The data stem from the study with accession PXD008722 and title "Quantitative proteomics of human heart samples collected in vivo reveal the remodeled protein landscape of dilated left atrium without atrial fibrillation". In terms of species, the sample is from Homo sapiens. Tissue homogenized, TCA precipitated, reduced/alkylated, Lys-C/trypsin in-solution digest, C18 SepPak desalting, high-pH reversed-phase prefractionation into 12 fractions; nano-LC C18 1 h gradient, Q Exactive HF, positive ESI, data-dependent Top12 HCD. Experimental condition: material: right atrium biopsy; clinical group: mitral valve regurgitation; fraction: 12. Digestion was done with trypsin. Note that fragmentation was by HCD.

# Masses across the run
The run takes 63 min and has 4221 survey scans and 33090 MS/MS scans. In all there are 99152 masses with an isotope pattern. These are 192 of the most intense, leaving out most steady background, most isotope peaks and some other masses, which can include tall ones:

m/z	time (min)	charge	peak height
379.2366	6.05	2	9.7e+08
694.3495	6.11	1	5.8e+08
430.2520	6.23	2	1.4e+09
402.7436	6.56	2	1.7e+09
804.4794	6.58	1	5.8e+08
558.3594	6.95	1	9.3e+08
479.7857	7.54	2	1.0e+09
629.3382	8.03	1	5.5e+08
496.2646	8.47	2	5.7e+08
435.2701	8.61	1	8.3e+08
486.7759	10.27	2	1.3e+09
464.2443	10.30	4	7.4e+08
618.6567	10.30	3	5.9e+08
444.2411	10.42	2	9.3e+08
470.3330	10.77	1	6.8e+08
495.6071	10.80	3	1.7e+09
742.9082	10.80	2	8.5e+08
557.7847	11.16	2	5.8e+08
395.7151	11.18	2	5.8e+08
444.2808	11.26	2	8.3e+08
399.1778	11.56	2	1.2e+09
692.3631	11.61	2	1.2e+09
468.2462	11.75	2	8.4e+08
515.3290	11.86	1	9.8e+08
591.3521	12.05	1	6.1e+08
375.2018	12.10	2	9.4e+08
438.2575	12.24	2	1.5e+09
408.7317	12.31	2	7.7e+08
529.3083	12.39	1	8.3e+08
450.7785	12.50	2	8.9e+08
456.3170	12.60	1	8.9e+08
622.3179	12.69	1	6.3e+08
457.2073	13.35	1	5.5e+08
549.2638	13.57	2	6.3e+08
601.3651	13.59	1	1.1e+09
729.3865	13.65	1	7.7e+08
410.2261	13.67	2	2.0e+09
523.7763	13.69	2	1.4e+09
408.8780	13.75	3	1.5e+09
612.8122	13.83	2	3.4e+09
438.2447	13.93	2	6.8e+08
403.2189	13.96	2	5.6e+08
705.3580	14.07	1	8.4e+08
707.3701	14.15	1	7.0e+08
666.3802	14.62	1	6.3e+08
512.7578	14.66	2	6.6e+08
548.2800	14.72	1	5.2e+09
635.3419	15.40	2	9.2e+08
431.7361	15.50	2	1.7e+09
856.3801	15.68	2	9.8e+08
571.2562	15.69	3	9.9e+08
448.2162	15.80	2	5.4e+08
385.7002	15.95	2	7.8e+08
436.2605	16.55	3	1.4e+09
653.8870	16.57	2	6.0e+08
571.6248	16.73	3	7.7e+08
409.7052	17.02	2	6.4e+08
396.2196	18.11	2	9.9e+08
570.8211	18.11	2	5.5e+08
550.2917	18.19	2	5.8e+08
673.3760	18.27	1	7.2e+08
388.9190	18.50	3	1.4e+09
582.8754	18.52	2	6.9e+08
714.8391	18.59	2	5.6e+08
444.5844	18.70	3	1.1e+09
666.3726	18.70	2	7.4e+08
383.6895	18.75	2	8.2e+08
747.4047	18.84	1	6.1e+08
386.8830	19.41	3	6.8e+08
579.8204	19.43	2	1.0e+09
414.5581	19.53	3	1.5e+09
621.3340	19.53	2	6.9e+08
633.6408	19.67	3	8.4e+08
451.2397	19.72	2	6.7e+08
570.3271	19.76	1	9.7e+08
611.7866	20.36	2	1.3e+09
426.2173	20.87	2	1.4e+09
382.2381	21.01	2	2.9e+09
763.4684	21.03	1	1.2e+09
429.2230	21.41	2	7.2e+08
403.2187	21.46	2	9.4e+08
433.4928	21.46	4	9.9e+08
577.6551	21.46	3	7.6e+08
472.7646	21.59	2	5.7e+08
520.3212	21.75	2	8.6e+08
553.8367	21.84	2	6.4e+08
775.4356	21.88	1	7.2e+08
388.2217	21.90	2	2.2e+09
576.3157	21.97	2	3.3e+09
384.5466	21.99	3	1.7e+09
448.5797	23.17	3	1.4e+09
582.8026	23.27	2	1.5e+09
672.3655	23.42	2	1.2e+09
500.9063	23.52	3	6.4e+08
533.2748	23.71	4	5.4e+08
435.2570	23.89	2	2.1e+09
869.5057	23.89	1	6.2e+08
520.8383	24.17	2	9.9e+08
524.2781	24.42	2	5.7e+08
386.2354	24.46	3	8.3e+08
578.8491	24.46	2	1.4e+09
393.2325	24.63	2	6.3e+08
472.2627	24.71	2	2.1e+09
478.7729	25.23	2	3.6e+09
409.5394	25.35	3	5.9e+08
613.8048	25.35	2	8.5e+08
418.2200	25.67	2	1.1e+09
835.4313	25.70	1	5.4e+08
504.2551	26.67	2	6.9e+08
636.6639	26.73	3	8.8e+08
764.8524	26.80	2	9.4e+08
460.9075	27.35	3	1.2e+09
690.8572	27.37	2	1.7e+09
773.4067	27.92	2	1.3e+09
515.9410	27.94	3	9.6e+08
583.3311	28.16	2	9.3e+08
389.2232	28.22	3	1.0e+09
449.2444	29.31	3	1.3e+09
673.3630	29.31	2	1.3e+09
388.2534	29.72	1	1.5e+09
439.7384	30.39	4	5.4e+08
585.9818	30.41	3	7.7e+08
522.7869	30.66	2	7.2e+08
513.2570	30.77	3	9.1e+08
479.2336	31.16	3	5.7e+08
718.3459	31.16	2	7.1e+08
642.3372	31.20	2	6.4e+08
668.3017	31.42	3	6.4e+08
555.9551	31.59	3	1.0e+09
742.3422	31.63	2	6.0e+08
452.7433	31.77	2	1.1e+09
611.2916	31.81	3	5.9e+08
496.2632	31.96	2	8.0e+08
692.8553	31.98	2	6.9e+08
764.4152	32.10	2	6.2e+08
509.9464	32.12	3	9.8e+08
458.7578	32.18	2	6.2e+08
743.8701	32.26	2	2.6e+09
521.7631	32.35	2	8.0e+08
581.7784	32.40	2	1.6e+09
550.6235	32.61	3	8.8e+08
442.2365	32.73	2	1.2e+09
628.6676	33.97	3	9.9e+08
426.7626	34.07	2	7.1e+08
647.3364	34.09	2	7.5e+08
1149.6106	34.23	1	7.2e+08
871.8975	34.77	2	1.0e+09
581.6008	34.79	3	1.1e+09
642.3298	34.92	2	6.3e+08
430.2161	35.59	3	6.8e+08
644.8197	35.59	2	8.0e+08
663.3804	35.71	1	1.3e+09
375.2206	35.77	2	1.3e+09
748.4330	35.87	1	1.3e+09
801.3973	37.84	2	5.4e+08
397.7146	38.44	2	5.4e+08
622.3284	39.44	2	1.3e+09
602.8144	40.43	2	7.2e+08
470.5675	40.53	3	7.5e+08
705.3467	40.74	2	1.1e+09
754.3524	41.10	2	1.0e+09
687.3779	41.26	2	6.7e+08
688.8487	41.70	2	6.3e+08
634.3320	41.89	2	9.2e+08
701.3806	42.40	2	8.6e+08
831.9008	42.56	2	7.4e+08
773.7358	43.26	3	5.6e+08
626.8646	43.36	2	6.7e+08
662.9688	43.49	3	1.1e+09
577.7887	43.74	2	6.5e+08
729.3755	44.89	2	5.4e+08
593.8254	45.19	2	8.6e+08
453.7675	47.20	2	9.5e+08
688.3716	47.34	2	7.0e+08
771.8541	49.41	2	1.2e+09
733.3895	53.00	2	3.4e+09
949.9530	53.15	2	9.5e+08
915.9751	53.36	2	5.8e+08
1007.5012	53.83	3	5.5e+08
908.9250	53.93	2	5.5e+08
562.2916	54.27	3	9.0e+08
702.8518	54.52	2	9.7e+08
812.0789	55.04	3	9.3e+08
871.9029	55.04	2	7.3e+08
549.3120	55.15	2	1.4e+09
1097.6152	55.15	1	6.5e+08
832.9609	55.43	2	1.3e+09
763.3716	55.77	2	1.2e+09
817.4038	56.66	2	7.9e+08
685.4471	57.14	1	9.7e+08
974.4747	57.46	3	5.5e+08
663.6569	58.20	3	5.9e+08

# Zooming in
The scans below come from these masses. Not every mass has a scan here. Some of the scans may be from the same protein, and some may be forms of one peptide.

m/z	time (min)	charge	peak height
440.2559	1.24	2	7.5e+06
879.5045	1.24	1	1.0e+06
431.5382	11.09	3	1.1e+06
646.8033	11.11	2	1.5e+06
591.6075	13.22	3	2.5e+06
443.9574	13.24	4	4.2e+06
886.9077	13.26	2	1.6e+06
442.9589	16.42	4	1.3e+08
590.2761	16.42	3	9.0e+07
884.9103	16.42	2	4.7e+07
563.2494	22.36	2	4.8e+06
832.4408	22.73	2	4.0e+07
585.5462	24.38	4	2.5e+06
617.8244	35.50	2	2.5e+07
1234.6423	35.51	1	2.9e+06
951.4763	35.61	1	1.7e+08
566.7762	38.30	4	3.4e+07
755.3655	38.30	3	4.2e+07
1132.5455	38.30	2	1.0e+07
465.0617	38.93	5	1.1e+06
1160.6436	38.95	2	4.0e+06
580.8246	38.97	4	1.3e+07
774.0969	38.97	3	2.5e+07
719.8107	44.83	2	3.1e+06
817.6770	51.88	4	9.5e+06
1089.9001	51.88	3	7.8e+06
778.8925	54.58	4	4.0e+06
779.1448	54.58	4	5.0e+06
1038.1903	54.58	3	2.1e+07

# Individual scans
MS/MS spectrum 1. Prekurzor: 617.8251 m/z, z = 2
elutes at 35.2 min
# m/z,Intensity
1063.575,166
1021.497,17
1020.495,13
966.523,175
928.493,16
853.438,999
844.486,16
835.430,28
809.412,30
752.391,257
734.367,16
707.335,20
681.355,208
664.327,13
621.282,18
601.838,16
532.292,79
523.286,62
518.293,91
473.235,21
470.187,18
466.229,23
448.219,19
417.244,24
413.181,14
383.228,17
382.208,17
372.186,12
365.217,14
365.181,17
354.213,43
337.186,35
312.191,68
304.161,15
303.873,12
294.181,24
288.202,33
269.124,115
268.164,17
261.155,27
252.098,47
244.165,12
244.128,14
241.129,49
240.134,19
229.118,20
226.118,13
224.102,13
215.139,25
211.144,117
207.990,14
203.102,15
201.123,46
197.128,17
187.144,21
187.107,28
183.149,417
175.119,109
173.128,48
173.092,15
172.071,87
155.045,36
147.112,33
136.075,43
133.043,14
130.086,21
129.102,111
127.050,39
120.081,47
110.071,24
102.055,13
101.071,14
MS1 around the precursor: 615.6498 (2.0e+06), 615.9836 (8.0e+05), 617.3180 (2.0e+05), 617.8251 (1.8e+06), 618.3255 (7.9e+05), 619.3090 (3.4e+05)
Call: GNPITAYTIER, probability 99%
Protein: Myomesin-3 (MYOM3, Q5VTT5)
Ions assigned:
imm(E) 102.055
imm(Y) 136.075
b2-NH3 155.045
b2 172.071
TA internal 173.092
y1 175.119
PI-CO internal 183.149
IT-CO internal 187.144
IT-H2O internal 197.128
PI internal 211.144
IT internal 215.139
a3 241.129
b3-NH3 252.098
b3 269.124
PIT-H2O internal 294.181
y2 304.161
PIT internal 312.191
a4 354.213
b4-NH3 365.181
b4 382.208
PITA internal 383.228
y3 417.244
b5-NH3 466.229
y4 518.293
y9-H2O++ 523.286
y9++ 532.292
y5-NH3 664.327
y5 681.355
y6 752.391
y7-H2O 835.430
y7 853.438
y8 966.523
y9 1063.575

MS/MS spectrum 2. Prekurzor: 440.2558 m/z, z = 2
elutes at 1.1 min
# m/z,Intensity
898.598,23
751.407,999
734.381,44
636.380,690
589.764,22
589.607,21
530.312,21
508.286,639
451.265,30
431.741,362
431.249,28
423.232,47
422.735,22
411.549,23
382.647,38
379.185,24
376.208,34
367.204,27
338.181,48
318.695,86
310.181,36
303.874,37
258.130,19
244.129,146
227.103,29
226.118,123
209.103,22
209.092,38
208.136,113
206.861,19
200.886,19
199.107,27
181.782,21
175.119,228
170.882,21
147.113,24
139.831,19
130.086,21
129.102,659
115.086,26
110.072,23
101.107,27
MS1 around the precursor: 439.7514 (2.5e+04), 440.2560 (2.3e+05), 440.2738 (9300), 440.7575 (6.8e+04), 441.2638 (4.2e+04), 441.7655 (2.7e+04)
Call: KDKGIYR, probability 99%
Protein: Myomesin-3 (MYOM3, Q5VTT5)
Ions assigned:
a1 101.107
y1 175.119
b2-H2O 226.118
b2-NH3 227.103
b2 244.129
y5-NH3++ 310.181
y5++ 318.695
y2 338.181
y6-H2O++ 367.204
y6++ 376.208
precursor-H2O++ 431.249
precursor-NH3++ 431.741
y3 451.265
y4 508.286
y5 636.380
y6-NH3 734.381
y6 751.407

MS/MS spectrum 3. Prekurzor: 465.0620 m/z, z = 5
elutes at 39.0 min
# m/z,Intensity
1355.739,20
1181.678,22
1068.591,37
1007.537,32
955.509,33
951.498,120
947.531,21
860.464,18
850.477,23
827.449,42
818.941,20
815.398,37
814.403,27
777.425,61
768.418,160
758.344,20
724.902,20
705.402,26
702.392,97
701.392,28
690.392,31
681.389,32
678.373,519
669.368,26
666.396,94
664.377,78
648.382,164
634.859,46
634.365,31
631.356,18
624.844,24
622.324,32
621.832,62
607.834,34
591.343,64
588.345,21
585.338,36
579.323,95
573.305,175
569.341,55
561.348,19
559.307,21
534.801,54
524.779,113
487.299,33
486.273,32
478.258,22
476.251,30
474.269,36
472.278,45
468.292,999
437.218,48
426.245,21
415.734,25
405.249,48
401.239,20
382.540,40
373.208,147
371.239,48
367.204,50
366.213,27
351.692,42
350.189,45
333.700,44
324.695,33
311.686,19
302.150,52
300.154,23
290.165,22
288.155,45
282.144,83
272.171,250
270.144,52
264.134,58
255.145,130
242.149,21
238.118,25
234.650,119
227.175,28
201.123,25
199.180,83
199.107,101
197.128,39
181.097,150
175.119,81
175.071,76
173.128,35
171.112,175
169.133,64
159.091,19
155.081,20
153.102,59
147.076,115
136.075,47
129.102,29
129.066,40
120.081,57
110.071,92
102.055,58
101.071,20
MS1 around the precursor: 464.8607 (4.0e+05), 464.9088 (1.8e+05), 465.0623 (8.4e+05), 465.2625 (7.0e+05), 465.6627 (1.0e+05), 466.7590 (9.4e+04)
Call: SSILQHERPPPLPTTPTPVPR selected as M+1, probability 99%
Protein: Isoform 10 of Sorbin and SH3 domain-containing protein 2 (SORBS2, O94875-10) (or a close relative)
Ions assigned:
imm(Q) 101.071
imm(E) 102.055
imm(H) 110.071
a2 147.076
PV-CO internal 169.133
PT-CO internal 171.112
SI-CO internal 173.128
b2 175.071
y1 175.119
PT-H2O internal 181.097
PV internal 197.128
PT internal 199.107
IL-CO internal 199.180
SI internal 201.123
IL internal 227.175
y4++ 234.650
LQ internal 242.149
y2-NH3 255.145
b3-H2O 270.144
y2 272.171
PTT-H2O internal 282.144
b3 288.155
PTT internal 300.154
y6-H2O++ 324.695
y6++ 333.700
b9+++ 350.189
y3 371.239
b10+++ 382.540
b4 401.239
PPPL internal 405.249
y4 468.292
y9-H2O++ 474.269
b8++ 476.251
b9++ 524.779
y5 569.341
b10++ 573.305
y11++ 588.345
b11++ 621.832
y6-H2O 648.382
y6 666.396
b12-H2O++ 669.368
b12++ 678.373
b14-H2O++ 768.418
b14++ 777.425
b15-H2O++ 818.941
y8-H2O 850.477
y9-H2O 947.531
b8 951.498
b12 1355.739

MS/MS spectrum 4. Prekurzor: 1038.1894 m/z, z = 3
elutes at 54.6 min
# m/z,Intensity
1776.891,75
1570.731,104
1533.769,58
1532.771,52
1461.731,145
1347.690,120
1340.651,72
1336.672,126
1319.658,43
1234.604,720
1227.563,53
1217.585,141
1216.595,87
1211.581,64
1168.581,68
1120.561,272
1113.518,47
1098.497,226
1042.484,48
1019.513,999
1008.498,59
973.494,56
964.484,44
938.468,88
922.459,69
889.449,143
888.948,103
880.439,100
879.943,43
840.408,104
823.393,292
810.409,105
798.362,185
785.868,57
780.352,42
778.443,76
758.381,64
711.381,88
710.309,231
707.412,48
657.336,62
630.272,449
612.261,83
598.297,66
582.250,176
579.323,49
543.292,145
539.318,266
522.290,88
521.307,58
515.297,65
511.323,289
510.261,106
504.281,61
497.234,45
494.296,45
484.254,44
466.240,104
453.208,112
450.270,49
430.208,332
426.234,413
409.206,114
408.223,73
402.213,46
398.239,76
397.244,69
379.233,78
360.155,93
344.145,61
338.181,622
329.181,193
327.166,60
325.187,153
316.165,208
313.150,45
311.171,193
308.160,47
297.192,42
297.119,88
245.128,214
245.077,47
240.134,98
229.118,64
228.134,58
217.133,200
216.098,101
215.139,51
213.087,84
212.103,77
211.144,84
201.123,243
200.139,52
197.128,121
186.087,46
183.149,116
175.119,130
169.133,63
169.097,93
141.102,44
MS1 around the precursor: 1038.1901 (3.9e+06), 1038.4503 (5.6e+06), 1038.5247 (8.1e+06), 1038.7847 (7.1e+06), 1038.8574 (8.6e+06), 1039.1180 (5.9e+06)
Call: ITNPLPAASSTDPAPFANINTPVLQEDYR, probability 99%
Protein: Isoform 10 of Sorbin and SH3 domain-containing protein 2 (SORBS2, O94875-10)
Ions assigned:
PA-CO internal 141.102
PA internal 169.097
y1 175.119
PL-CO internal 183.149
AN internal 186.087
b2-H2O 197.128
NI-CO internal 200.139
PL internal 211.144
NP internal 212.103
DP internal 213.087
b2 215.139
TN internal 216.098
PF-CO internal 217.133
NI internal 228.134
PAA internal 240.134
ED internal 245.077
PF internal 245.128
b3-H2O 311.171
TNP internal 313.150
APF internal 316.165
NPL internal 325.187
PAAS internal 327.166
b3 329.181
y2 338.181
PLPA internal 379.233
a4 398.239
b4-H2O 408.223
b4-NH3 409.206
b4 426.234
PFAN internal 430.208
PLPAA internal 450.270
y3 453.208
PAPFA internal 484.254
y8++ 510.261
a5 511.323
b5-H2O 521.307
b5-NH3 522.290
b5 539.318
PFANI internal 543.292
y4 582.250
PAPFAN internal 598.297
PFANIN internal 657.336
b7 707.412
y5 710.309
y13-NH3++ 758.381
b8 778.443
y6 823.393
y15-H2O++ 879.943
y15-NH3++ 880.439
y15++ 888.948
y15++ isotope 889.449
y7 922.459
y17-NH3++ 964.484
y8 1019.513
y9 1120.561
b12 1168.581
y10-H2O 1216.595
y10-NH3 1217.585
y10 1234.604
b14 1336.672
y11 1347.690
y12 1461.731
y13 1532.771
y13 isotope 1533.769
y15 1776.891

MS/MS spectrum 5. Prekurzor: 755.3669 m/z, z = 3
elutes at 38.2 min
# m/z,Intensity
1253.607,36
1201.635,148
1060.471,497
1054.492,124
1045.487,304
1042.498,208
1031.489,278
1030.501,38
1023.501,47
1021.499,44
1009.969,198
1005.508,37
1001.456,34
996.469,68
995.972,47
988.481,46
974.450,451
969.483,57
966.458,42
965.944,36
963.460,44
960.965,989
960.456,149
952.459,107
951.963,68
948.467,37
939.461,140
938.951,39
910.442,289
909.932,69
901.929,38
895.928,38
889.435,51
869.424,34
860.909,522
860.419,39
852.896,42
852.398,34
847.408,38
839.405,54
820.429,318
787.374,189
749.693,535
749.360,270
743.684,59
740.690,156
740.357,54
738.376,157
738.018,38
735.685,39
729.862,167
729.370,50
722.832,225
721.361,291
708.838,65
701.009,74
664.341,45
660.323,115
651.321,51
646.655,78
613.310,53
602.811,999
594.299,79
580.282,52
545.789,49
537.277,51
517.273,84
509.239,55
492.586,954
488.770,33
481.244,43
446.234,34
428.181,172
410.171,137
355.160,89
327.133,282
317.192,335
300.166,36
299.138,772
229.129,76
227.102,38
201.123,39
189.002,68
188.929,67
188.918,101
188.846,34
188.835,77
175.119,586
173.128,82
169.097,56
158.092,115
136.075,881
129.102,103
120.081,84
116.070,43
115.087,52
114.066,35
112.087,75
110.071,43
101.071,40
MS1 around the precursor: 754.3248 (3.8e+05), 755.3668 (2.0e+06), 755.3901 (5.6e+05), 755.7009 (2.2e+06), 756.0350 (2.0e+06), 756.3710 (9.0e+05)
Call: YYTVFDRDNNRVGFAEAAR, probability 99%
Protein: Cathepsin D (CTSD, P07339)
Ions assigned:
imm(R-NH3) 112.087
imm(F) 120.081
imm(Y) 136.075
y1-NH3 158.092
TV-CO internal 173.128
y1 175.119
TV internal 201.123
y2-NH3 229.129
a2 299.138
y3-NH3 300.166
y3 317.192
b2 327.133
b3-H2O 410.171
b3 428.181
y4 446.234
y9++ 488.770
b4-H2O 509.239
y5 517.273
y10-NH3++ 537.277
y10++ 545.789
y11-NH3++ 594.299
y11++ 602.811
y17+++ 646.655
y12-H2O++ 651.321
y12++ 660.323
y6 664.341
y18+++ 701.009
y7 721.361
b11++ 722.832
y13-H2O++ 729.370
y13-NH3++ 729.862
y13++ 738.376
precursor-H2O+++ 749.360
precursor-NH3+++ 749.693
y14-NH3++ 787.374
y8 820.429
y15-H2O++ 860.419
y15-NH3++ 860.909
y15++ 869.424
b15++ 909.932
y16-NH3++ 910.442
y17-NH3++ 960.965
b16-NH3++ 965.944
y17++ 969.483
b16++ 974.450
b17-NH3++ 1001.456
b17++ 1009.969
y18-NH3++ 1042.498
b18++ 1045.487
b8 1060.471

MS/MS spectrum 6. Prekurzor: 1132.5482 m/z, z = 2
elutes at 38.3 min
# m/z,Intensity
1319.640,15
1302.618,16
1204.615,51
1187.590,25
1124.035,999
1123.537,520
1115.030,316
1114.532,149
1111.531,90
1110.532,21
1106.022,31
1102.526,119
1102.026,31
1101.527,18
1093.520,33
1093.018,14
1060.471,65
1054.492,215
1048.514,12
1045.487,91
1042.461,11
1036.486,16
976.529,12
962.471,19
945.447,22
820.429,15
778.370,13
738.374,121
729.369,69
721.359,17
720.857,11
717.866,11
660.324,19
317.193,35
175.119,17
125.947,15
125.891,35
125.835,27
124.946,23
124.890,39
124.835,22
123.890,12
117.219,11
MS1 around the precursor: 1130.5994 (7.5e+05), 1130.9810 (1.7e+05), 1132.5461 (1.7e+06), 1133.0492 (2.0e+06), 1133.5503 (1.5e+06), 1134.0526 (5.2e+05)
Same neutral mass as scan 5, at another charge and at about the same time. Recurring here: scan 5's b8, b18++, y1, y3, y7, y8, y12++ and y13++.
Call: YYTVFDRDNNRVGFAEAAR, probability 90%
Protein: Cathepsin D (CTSD, P07339)
Ions assigned:
y1 175.119
y3 317.193
y12++ 660.324
y7 721.359
y13-H2O++ 729.369
y13++ 738.374
y8 820.429
b7 945.447
y9 976.529
b18-H2O++ 1036.486
b8-H2O 1042.461
b18++ 1045.487
b8 1060.471
precursor-H2O++ 1123.537
precursor-NH3++ 1124.035
y11-NH3 1187.590
y11 1204.615
y12-NH3 1302.618
y12 1319.640

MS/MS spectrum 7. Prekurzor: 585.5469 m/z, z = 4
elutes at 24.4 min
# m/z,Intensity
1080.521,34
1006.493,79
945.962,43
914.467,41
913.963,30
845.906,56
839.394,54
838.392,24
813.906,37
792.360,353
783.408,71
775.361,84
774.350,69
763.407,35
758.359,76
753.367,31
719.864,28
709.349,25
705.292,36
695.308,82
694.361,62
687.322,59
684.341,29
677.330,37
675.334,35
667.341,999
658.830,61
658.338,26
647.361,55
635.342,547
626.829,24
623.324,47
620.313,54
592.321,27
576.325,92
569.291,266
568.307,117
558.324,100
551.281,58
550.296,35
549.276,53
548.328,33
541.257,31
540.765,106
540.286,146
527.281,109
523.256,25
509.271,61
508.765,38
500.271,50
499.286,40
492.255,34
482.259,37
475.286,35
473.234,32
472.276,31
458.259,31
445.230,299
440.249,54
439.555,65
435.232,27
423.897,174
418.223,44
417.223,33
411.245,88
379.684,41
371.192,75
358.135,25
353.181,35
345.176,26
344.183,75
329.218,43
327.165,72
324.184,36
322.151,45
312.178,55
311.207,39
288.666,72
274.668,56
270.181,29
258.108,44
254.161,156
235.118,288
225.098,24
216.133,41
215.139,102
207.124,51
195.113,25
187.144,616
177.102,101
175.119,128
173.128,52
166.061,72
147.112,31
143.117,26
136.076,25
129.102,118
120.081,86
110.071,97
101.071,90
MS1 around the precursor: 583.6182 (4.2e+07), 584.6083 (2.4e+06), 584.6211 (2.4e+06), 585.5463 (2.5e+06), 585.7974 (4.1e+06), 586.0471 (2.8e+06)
Call: TLPHSLGGAGDPRPPQAM(+15.99)EVHR, probability 99%
Protein: Myomesin-3 (MYOM3, Q5VTT5)
Ions assigned:
imm(Q) 101.071
imm(H) 110.071
y1 175.119
a2 187.144
b2 215.139
y2 312.178
PHS internal 322.151
y6++ 379.684
y3 411.245
LPHS internal 435.232
y11+++ 445.230
PHSLG internal 492.255
y9-CH4SO++ 508.765
y4-NH3 523.256
y4 540.286
y9++ 540.765
PHSLGG internal 549.276
PRPPQ internal 576.325
y5-CH4SO 623.324
y11-CH4SO++ 635.342
PRPPQA internal 647.361
y11-H2O++ 658.338
y11-NH3++ 658.830
y11++ 667.341
y5 687.322
y6-CH4SO 694.361
y13++ 753.367
y6 758.359
b8 763.407
y16-CH4SO++ 813.906
y16++ 845.906
y18-CH4SO++ 913.963
y18-CH4SO++ isotope 914.467
y18++ 945.962
b11 1006.493
y9 1080.521

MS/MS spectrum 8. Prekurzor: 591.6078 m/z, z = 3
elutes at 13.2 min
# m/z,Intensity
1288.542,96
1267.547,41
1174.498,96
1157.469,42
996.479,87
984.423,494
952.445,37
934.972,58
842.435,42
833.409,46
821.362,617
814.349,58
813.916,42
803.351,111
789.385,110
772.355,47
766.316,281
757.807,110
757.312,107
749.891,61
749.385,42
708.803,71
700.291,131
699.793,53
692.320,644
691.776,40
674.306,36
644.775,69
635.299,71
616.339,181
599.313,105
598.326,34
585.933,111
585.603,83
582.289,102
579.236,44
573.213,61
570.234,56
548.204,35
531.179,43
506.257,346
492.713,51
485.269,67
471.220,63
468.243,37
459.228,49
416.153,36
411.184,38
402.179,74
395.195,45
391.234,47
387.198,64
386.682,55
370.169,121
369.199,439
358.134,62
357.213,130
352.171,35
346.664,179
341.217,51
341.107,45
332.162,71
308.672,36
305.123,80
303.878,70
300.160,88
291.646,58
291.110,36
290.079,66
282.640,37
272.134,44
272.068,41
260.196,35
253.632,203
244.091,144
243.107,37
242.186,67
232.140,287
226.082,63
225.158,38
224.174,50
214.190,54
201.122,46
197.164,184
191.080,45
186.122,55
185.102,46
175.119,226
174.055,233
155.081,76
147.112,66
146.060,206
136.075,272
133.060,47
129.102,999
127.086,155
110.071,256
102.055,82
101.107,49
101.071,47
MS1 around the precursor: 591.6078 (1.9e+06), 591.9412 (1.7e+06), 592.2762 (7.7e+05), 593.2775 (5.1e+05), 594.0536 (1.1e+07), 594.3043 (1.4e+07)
Call: KIDQNW(+3.99)YEGEHHGR, probability 90%
Protein: Isoform 10 of Sorbin and SH3 domain-containing protein 2 (SORBS2, O94875-10) (or a close relative)
Ions assigned:
imm(Q) 101.071
a1 101.107
imm(E) 102.055
imm(H) 110.071
imm(Y) 136.075
y1 175.119
y3++ 185.102
a2 214.190
b2-H2O 224.174
b2-NH3 225.158
y2 232.140
b2 242.186
QN internal 243.107
DQ internal 244.091
y4++ 253.632
b5-NH3++ 291.646
b5++ 300.160
NW(+3.99) internal 305.123
y6++ 346.664
y3-NH3 352.171
b3 357.213
DQN internal 358.134
y3 369.199
b6-NH3++ 386.682
b6++ 395.195
y7-H2O++ 402.179
y7++ 411.184
b4-NH3 468.243
IDQN internal 471.220
b4 485.269
y8++ 492.713
y4 506.257
DQNW(+3.99) internal 548.204
y9-NH3++ 579.236
b5-NH3 582.289
precursor-H2O+++ 585.603
precursor-NH3+++ 585.933
b5 599.313
y5 635.299
y10++ 644.775
y6-H2O 674.306
y6 692.320
y11-H2O++ 699.793
y11-NH3++ 700.291
y11++ 708.803
y12-H2O++ 757.312
y12-NH3++ 757.807
y12++ 766.316
b6-NH3 772.355
b6 789.385
y7-H2O 803.351
y13-NH3++ 814.349
y7 821.362
b7 952.445
y8 984.423
y9-NH3 1157.469
y9 1174.498
b10 1267.547
y10 1288.542

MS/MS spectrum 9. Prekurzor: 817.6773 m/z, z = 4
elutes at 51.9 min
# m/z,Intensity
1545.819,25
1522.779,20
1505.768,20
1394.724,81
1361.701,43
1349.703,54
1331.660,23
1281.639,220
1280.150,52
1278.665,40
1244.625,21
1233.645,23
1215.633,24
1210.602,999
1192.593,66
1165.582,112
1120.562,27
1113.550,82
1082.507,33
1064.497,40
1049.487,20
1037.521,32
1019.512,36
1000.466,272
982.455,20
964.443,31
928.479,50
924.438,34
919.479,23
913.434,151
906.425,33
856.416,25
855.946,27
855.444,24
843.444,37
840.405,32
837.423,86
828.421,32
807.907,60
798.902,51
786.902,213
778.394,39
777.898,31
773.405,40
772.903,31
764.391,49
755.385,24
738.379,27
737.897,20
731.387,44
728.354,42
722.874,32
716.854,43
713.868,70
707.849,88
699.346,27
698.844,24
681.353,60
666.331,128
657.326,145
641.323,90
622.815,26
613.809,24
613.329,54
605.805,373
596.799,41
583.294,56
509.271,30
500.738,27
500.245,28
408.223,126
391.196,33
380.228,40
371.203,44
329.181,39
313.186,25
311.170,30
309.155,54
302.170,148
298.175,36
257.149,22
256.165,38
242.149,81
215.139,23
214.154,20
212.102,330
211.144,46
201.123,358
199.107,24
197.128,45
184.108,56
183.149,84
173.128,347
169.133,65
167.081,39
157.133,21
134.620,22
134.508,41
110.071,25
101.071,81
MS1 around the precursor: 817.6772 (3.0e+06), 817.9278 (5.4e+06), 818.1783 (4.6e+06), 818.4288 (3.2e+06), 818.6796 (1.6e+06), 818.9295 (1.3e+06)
Call: SLTPNPVPETHTASLSIQIAPLSGQDLESHK, probability 98%
Protein: Isoform 10 of Sorbin and SH3 domain-containing protein 2 (SORBS2, O94875-10)
Ions assigned:
imm(Q) 101.071
imm(H) 110.071
PV-CO internal 169.133
a2 173.128
PL-CO internal 183.149
PN-CO internal 184.108
PV internal 197.128
TP internal 199.107
b2 201.123
PL internal 211.144
PN internal 212.102
IQ-CO internal 214.154
LT internal 215.139
IQ internal 242.149
PLS internal 298.175
b3 302.170
PNP internal 309.155
NPV internal 311.170
QIA internal 313.186
SIQ internal 329.181
y3 371.203
PNPV internal 408.223
y4 500.245
y9++ 500.738
y11-H2O++ 596.799
y11++ 605.805
y5 613.329
y12++ 641.323
b14-H2O++ 707.849
b14++ 716.854
y6 728.354
b15-H2O++ 764.391
b16-H2O++ 807.907
y7 856.416
y8 913.434
b18-H2O++ 928.479
y9-H2O 982.455
y9 1000.466
y10 1113.550
y11-H2O 1192.593
y11 1210.602
y24++ 1280.150
y12 1281.639
y13 1394.724
y14-NH3 1505.768
y14 1522.779

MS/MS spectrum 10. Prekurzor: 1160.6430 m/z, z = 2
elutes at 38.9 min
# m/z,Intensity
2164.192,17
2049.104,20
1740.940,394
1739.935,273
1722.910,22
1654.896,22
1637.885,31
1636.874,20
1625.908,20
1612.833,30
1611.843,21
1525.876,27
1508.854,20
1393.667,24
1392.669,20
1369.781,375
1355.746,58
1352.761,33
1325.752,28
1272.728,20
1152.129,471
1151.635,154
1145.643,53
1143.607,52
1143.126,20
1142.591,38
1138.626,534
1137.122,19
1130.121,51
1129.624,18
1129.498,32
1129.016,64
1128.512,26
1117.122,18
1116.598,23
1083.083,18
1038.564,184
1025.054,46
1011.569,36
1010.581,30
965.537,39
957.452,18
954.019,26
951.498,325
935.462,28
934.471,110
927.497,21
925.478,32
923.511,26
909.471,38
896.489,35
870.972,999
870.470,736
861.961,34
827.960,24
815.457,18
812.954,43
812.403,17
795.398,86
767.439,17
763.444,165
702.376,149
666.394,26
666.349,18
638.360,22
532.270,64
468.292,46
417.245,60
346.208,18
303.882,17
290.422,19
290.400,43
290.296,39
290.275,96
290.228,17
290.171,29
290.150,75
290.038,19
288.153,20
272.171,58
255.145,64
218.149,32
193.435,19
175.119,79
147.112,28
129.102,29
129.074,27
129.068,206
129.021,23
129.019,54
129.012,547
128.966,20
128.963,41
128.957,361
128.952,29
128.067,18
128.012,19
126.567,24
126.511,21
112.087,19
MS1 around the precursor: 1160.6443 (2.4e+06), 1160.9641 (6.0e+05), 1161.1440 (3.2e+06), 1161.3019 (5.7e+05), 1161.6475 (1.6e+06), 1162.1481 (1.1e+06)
Call: SSILQHERPPPLPTTPTPVPR, probability 99%
Protein: Isoform 10 of Sorbin and SH3 domain-containing protein 2 (SORBS2, O94875-10) (or a close relative)
Ions assigned:
imm(R-NH3) 112.087
y1 175.119
y2-NH3 255.145
y2 272.171
b3 288.153
y4 468.292
a6 638.360
b6 666.349
y6 666.394
y14++ 763.444
y7 767.439
b7 795.398
y16++ 896.489
b8-NH3 934.471
b8 951.498
y9 965.537
b19++ 1025.054
y20++ 1117.122
precursor-H2O++ 1151.635
precursor-NH3++ 1152.129
y12 1272.728
y13-NH3 1352.761
b12 1355.746
y13 1369.781
y14-NH3 1508.854
y14 1525.876
b15-H2O 1636.874
b15-H2O isotope 1637.885
b15 1654.896
b19 2049.104

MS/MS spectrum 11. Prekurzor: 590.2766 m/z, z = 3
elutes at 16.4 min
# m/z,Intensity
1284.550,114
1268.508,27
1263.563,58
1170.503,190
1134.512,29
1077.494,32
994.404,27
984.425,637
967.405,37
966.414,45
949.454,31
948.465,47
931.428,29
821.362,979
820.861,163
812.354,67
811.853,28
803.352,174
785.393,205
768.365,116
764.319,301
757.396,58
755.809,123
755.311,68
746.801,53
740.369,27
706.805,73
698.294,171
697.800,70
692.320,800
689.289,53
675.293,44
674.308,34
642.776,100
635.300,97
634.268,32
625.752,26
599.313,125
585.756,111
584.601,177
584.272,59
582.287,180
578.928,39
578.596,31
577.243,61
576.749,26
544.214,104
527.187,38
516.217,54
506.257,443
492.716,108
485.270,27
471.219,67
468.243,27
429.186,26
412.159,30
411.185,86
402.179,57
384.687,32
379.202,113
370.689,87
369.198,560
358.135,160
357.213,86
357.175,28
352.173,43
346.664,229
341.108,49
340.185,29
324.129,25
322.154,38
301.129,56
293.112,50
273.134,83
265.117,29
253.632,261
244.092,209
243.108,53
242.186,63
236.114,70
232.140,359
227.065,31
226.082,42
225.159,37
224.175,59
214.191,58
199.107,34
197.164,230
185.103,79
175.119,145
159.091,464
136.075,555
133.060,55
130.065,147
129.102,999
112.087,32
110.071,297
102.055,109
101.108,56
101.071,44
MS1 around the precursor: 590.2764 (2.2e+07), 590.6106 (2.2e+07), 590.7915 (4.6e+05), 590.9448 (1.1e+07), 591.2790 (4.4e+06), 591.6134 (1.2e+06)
Compared with scan 8, the neutral mass is about 3.99 Da lighter. Shared peaks include scan 8's y4++, y5, y6, y6++, y7, y7++, y8 and y8++. Shifted by that mass, divided by the ion's charge: scan 8's b6 to 785.393, b10 to 1263.563, y9 to 1170.503, y10 to 1284.550, y10++ to 642.776.
Call: KIDQNWYEGEHHGR, probability 99%
Protein: Isoform 10 of Sorbin and SH3 domain-containing protein 2 (SORBS2, O94875-10) (or a close relative)
Ions assigned:
imm(Q) 101.071
a1 101.108
imm(E) 102.055
imm(H) 110.071
imm(R-NH3) 112.087
imm(Y) 136.075
imm(W) 159.091
y1 175.119
y3++ 185.103
a2 214.191
b2-H2O 224.175
b2-NH3 225.159
y2 232.140
b2 242.186
QN internal 243.108
DQ internal 244.092
y4++ 253.632
YE-CO internal 265.117
NW-CO internal 273.134
YE internal 293.112
NW internal 301.129
GEH internal 324.129
b3-NH3 340.185
y6++ 346.664
y3-NH3 352.173
IDQ internal 357.175
b3 357.213
DQN internal 358.135
y3 369.198
b6-NH3++ 384.687
y7-H2O++ 402.179
y7++ 411.185
QNW internal 429.186
b4-NH3 468.243
IDQN internal 471.219
b4 485.270
y8++ 492.716
y4 506.257
DQNW internal 544.214
y9-H2O++ 576.749
y9-NH3++ 577.243
b5-NH3 582.287
precursor-H2O+++ 584.272
precursor-NH3+++ 584.601
y9++ 585.756
b5 599.313
y10-NH3++ 634.268
y5 635.300
y10++ 642.776
y6-H2O 674.308
y6-NH3 675.293
y6 692.320
y11-H2O++ 697.800
y11-NH3++ 698.294
y11++ 706.805
y12-H2O++ 755.311
y12-NH3++ 755.809
a6 757.396
y12++ 764.319
b6-NH3 768.365
b6 785.393
y7-H2O 803.352
y13-H2O++ 811.853
y13-NH3++ 812.354
y13++ 820.861
y7 821.362
b7-NH3 931.428
y8-H2O 966.414
y8-NH3 967.405
y8 984.425
b8 1077.494
b9 1134.512
y9 1170.503
b10 1263.563
y10 1284.550

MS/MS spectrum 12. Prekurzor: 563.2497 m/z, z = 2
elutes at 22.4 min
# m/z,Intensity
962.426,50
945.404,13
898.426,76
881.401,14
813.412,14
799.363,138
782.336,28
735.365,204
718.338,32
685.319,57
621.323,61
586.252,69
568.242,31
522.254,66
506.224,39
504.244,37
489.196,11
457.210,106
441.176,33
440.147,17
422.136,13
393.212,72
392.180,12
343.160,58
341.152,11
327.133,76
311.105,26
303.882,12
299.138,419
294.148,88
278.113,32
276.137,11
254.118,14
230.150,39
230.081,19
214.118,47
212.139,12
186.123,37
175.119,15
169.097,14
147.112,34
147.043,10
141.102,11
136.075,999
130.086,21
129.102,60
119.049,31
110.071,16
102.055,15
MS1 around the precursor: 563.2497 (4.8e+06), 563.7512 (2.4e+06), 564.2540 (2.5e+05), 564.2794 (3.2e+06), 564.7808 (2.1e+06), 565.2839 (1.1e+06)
Call: YYNVEYM(+15.99)K, probability 99%
Protein: Myomesin-3 (MYOM3, Q5VTT5)
Ions assigned:
imm(E) 102.055
y1-H2O 129.102
y1-NH3 130.086
imm(Y) 136.075
y1 147.112
NV-CO internal 186.123
NV internal 214.118
y2-CH4SO 230.150
y2-H2O 276.137
YN internal 278.113
y2 294.148
a2 299.138
YM(+15.99) internal 311.105
b2 327.133
y5++ 343.160
VEY internal 392.180
y3-CH4SO 393.212
EYM(+15.99)-H2O internal 422.136
EYM(+15.99) internal 440.147
b3 441.176
y3 457.210
YNVE internal 506.224
y4-CH4SO 522.254
y4-H2O 568.242
y4 586.252
y5-CH4SO 621.323
y5 685.319
y6-CH4SO 735.365
y6-NH3 782.336
y6 799.363
y7-CH4SO 898.426
y7-NH3 945.404
y7 962.426

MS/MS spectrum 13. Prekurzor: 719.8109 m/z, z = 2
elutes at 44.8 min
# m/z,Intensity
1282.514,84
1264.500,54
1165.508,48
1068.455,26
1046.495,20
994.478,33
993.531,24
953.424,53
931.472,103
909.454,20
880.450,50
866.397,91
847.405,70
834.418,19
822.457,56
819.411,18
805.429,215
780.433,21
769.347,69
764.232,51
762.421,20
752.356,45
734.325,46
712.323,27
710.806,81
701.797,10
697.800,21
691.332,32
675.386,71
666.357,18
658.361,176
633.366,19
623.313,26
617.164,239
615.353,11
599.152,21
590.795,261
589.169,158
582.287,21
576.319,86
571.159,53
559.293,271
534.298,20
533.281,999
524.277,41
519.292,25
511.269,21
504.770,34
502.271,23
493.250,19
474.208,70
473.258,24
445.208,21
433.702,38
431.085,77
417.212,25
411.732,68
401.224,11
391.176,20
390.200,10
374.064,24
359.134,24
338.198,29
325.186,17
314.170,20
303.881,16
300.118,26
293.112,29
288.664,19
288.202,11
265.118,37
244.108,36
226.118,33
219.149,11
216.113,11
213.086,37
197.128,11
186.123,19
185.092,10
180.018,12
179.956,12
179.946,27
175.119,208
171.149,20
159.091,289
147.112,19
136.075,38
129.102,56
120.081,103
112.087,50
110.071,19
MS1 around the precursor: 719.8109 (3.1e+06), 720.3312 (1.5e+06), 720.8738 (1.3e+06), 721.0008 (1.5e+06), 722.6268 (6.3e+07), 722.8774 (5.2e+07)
Call: C(+39.99)DDGWFVGTSRR, probability 75%
Protein: Isoform 10 of Sorbin and SH3 domain-containing protein 2 (SORBS2, O94875-10) (or a close relative), if the peptide is right
Ions assigned:
imm(R-NH3) 112.087
imm(F) 120.081
imm(W) 159.091
y1 175.119
GW-CO internal 216.113
GW internal 244.108
y6++ 338.198
DGW internal 359.134
b3 374.064
GWF internal 391.176
y3-NH3 401.224
y7++ 411.732
b4 431.085
y4-NH3 502.271
y8++ 504.770
y9-H2O++ 524.277
y9++ 533.281
y5-NH3 559.293
y5 576.319
y10-NH3++ 582.287
a5 589.169
y10++ 590.795
b5-H2O 599.152
b5 617.164
y6-NH3 658.361
y6 675.386
precursor-H2O++ 710.806
b6 764.232
y7-NH3 805.429
y7 822.457
b11 1264.500

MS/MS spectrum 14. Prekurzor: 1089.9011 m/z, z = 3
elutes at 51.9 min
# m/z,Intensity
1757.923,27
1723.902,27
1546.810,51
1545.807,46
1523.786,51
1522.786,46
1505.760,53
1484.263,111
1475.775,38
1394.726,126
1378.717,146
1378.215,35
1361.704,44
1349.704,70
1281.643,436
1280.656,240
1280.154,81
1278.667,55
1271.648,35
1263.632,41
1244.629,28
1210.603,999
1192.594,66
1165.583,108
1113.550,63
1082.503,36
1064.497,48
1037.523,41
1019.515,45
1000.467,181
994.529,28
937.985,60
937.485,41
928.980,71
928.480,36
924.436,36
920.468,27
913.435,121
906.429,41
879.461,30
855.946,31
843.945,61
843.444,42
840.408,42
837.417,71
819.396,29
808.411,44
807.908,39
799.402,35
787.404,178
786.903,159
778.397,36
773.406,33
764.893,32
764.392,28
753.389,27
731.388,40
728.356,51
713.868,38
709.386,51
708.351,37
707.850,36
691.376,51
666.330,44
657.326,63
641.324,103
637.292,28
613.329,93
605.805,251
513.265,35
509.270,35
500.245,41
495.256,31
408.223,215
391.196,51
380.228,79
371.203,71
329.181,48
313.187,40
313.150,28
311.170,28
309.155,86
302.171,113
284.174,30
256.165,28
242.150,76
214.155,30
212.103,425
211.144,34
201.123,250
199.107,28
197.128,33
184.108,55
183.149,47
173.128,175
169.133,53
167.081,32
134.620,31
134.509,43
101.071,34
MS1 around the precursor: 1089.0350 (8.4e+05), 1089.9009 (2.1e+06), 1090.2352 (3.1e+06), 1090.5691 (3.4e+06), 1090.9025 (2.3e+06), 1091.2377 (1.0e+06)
The same neutral mass as scan 9, at another charge and at about the same time. Recurring here: that scan's y10, y11, y11++, y12, y12++, y13, y14 and y24++.
Call: SLTPNPVPETHTASLSIQIAPLSGQDLESHK, probability 99%
Protein: Isoform 10 of Sorbin and SH3 domain-containing protein 2 (SORBS2, O94875-10)
Ions assigned:
imm(Q) 101.071
PV-CO internal 169.133
a2 173.128
PL-CO internal 183.149
PN-CO internal 184.108
PV internal 197.128
TP internal 199.107
b2 201.123
PL internal 211.144
PN internal 212.103
IQ-CO internal 214.155
IQ internal 242.150
y2 284.174
b3 302.171
PNP internal 309.155
NPV internal 311.170
TPN internal 313.150
QIA internal 313.187
SIQ internal 329.181
y3 371.203
PNPV internal 408.223
b5-H2O 495.256
y4 500.245
b5 513.265
y11++ 605.805
y5 613.329
PETHTA internal 637.292
y12++ 641.324
b7-H2O 691.376
b14-H2O++ 707.850
b14-H2O++ isotope 708.351
b7 709.386
y6 728.356
y14-NH3++ 753.389
b15-H2O++ 764.392
b15-H2O++ isotope 764.893
b16-H2O++ 807.908
b16-H2O++ isotope 808.411
y8 913.435
b18-H2O++ 928.480
b18-NH3++ 928.980
b18++ 937.485
b18++ isotope 937.985
y9 1000.467
y10 1113.550
y11-H2O 1192.594
y11 1210.603
y12-H2O 1263.632
y24-NH3++ 1271.648
y24++ 1280.154
y24++ isotope 1280.656
y12 1281.643
y26++ 1378.215
y13 1394.726
y14-NH3 1505.760
y14 1522.786
y14 isotope 1523.786

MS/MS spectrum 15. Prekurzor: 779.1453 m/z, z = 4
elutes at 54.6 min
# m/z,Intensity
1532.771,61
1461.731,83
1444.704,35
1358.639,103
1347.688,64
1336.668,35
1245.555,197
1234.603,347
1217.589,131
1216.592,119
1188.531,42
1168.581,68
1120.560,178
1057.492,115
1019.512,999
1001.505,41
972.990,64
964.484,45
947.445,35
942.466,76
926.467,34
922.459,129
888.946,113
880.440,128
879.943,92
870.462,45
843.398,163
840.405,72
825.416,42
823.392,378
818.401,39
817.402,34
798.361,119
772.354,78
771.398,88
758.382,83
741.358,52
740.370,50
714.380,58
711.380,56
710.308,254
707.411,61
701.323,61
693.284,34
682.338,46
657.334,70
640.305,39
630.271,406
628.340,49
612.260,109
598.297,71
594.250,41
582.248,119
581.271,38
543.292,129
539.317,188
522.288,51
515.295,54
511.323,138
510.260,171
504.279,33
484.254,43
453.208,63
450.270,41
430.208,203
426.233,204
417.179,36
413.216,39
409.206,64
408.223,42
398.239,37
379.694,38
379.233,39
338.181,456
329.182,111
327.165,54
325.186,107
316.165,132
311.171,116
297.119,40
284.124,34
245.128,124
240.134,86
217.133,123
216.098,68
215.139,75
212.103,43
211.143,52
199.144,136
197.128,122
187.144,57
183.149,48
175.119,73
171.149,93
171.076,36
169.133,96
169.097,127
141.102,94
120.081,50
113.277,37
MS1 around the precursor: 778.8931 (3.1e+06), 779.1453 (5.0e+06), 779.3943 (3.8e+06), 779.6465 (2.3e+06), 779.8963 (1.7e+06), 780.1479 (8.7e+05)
Call: ITNPLPAASSTDPAPFANINTPVLQEDYR selected as M+1, probability 99%
Protein: Isoform 10 of Sorbin and SH3 domain-containing protein 2 (SORBS2, O94875-10)
Ions assigned:
imm(F) 120.081
PA-CO internal 141.102
PA internal 169.097
y1 175.119
PL-CO internal 183.149
a2 187.144
b2-H2O 197.128
PL internal 211.143
NP internal 212.103
b2 215.139
TN internal 216.098
PF-CO internal 217.133
PAA internal 240.134
PF internal 245.128
DPA internal 284.124
b3-H2O 311.171
APF internal 316.165
NPL internal 325.186
PAAS internal 327.165
b3 329.182
y2 338.181
PLPA internal 379.233
a4 398.239
b4-H2O 408.223
b4-NH3 409.206
PAPF internal 413.216
b4 426.233
PFAN internal 430.208
PLPAA internal 450.270
y3 453.208
PAPFA internal 484.254
y8++ 510.260
a5 511.323
b5-NH3 522.288
b5 539.317
PFANI internal 543.292
y4 582.248
PAPFAN internal 598.297
PFANIN internal 657.334
PVLQED internal 682.338
y5-NH3 693.284
b7 707.411
y5 710.308
y6 823.392
y15-H2O++ 879.943
y15-NH3++ 880.440
y15++ 888.946
y7 922.459
y17-NH3++ 964.484
y17++ 972.990
y8-H2O 1001.505
y8 1019.512
y9 1120.560
b12 1168.581
y10-H2O 1216.592
y10-H2O isotope 1217.589
y10 1234.603
b14 1336.668
y11 1347.688
y12-NH3 1444.704
y12 1461.731
y13 1532.771

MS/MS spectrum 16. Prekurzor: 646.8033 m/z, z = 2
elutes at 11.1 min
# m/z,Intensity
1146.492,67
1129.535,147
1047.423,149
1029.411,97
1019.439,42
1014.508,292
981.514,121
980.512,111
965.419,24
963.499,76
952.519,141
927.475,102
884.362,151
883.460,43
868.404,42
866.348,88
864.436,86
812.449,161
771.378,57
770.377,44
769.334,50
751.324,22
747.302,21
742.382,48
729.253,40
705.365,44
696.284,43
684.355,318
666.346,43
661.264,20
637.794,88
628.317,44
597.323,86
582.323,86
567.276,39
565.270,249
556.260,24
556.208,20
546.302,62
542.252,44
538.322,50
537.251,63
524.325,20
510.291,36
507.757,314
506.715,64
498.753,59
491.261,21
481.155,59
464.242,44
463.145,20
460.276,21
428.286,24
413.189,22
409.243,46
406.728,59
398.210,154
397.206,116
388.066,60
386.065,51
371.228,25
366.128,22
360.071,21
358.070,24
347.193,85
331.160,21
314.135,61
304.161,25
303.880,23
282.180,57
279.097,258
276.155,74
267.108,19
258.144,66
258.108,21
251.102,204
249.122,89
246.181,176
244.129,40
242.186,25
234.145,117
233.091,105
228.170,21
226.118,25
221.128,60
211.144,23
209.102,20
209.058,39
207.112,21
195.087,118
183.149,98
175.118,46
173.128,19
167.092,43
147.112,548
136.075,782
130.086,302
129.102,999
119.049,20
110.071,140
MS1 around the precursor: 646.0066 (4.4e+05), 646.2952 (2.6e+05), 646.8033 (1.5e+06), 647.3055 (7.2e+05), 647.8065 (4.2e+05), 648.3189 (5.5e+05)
Call: YN(+0.98)SDKSSTYVK, probability 99%
Protein: Cathepsin D (CTSD, P07339)
Ions assigned:
y1-H2O 129.102
y1-NH3 130.086
imm(Y) 136.075
y1 147.112
y2-H2O 228.170
DK internal 244.129
y2 246.181
a2 251.102
b2 279.097
SDK internal 331.160
b3 366.128
y7-NH3++ 398.210
y7++ 406.728
y3 409.243
b4-H2O 463.145
y8++ 464.242
b4 481.155
y9-H2O++ 498.753
y9++ 507.757
y4 510.291
y10-H2O++ 556.260
y10++ 565.270
y5 597.323
precursor-H2O++ 637.794
y6-H2O 666.346
y6 684.355
b6 696.284
y7 812.449
b8-H2O 866.348
b8 884.362
y8 927.475
y9 1014.508
b9-H2O 1029.411
b9 1047.423
y10 1129.535
b10 1146.492

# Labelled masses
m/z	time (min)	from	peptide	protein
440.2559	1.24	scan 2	KDKGIYR	MYOM3
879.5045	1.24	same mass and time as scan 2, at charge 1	KDKGIYR	MYOM3
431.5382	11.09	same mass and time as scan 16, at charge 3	YN(+0.98)SDKSSTYVK	CTSD
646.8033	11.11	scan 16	YN(+0.98)SDKSSTYVK	CTSD
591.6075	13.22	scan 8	KIDQNW(+3.99)YEGEHHGR	SORBS2 (or a close relative)
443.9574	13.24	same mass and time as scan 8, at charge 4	KIDQNW(+3.99)YEGEHHGR	SORBS2 (or a close relative)
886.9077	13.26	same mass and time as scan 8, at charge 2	KIDQNW(+3.99)YEGEHHGR	SORBS2 (or a close relative)
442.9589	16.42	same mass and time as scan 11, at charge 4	KIDQNWYEGEHHGR	SORBS2 (or a close relative)
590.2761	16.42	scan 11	KIDQNWYEGEHHGR	SORBS2 (or a close relative)
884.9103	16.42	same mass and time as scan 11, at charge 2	KIDQNWYEGEHHGR	SORBS2 (or a close relative)
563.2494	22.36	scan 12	YYNVEYM(+15.99)K	MYOM3
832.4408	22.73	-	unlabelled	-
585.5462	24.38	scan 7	TLPHSLGGAGDPRPPQAM(+15.99)EVHR	MYOM3
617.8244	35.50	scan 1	GNPITAYTIER	MYOM3
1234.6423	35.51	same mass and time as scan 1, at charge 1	GNPITAYTIER	MYOM3
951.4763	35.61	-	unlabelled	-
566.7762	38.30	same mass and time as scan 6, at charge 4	YYTVFDRDNNRVGFAEAAR	CTSD
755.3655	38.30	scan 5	YYTVFDRDNNRVGFAEAAR	CTSD
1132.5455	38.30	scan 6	YYTVFDRDNNRVGFAEAAR	CTSD
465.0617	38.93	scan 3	SSILQHERPPPLPTTPTPVPR selected as M+1	SORBS2 (or a close relative)
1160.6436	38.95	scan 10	SSILQHERPPPLPTTPTPVPR	SORBS2 (or a close relative)
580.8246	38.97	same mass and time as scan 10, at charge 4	SSILQHERPPPLPTTPTPVPR	SORBS2 (or a close relative)
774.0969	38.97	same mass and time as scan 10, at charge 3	SSILQHERPPPLPTTPTPVPR	SORBS2 (or a close relative)
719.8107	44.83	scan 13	C(+39.99)DDGWFVGTSRR (uncertain)	SORBS2 (or a close relative), if the peptide is right
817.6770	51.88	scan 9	SLTPNPVPETHTASLSIQIAPLSGQDLESHK	SORBS2
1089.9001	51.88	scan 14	SLTPNPVPETHTASLSIQIAPLSGQDLESHK	SORBS2
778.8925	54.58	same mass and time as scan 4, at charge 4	ITNPLPAASSTDPAPFANINTPVLQEDYR	SORBS2
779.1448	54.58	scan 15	ITNPLPAASSTDPAPFANINTPVLQEDYR selected as M+1	SORBS2
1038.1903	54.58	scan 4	ITNPLPAASSTDPAPFANINTPVLQEDYR	SORBS2

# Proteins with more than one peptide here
- Scans 1, 2, 7 and 12: 4 peptides of Myomesin-3 (MYOM3, Q5VTT5). These scans cover residues 2-23, 401-411, 1182-1188 and 1244-1251 of its 1437 residues.
- Scans 3, 4, 8, 9, 10, 11, 14 and 15: 4 peptides of Isoform 10 of Sorbin and SH3 domain-containing protein 2 (SORBS2, O94875-10). These scans cover residues 27-55, 100-130, 399-419 and 619-632 of its 824 residues. 2 of the peptides could also come from a close relative. Scan 13 may belong here too.
- Scans 5, 6 and 16: 2 peptides of Cathepsin D (CTSD, P07339). These scans cover residues 123-133 and 393-411 of its 412 residues.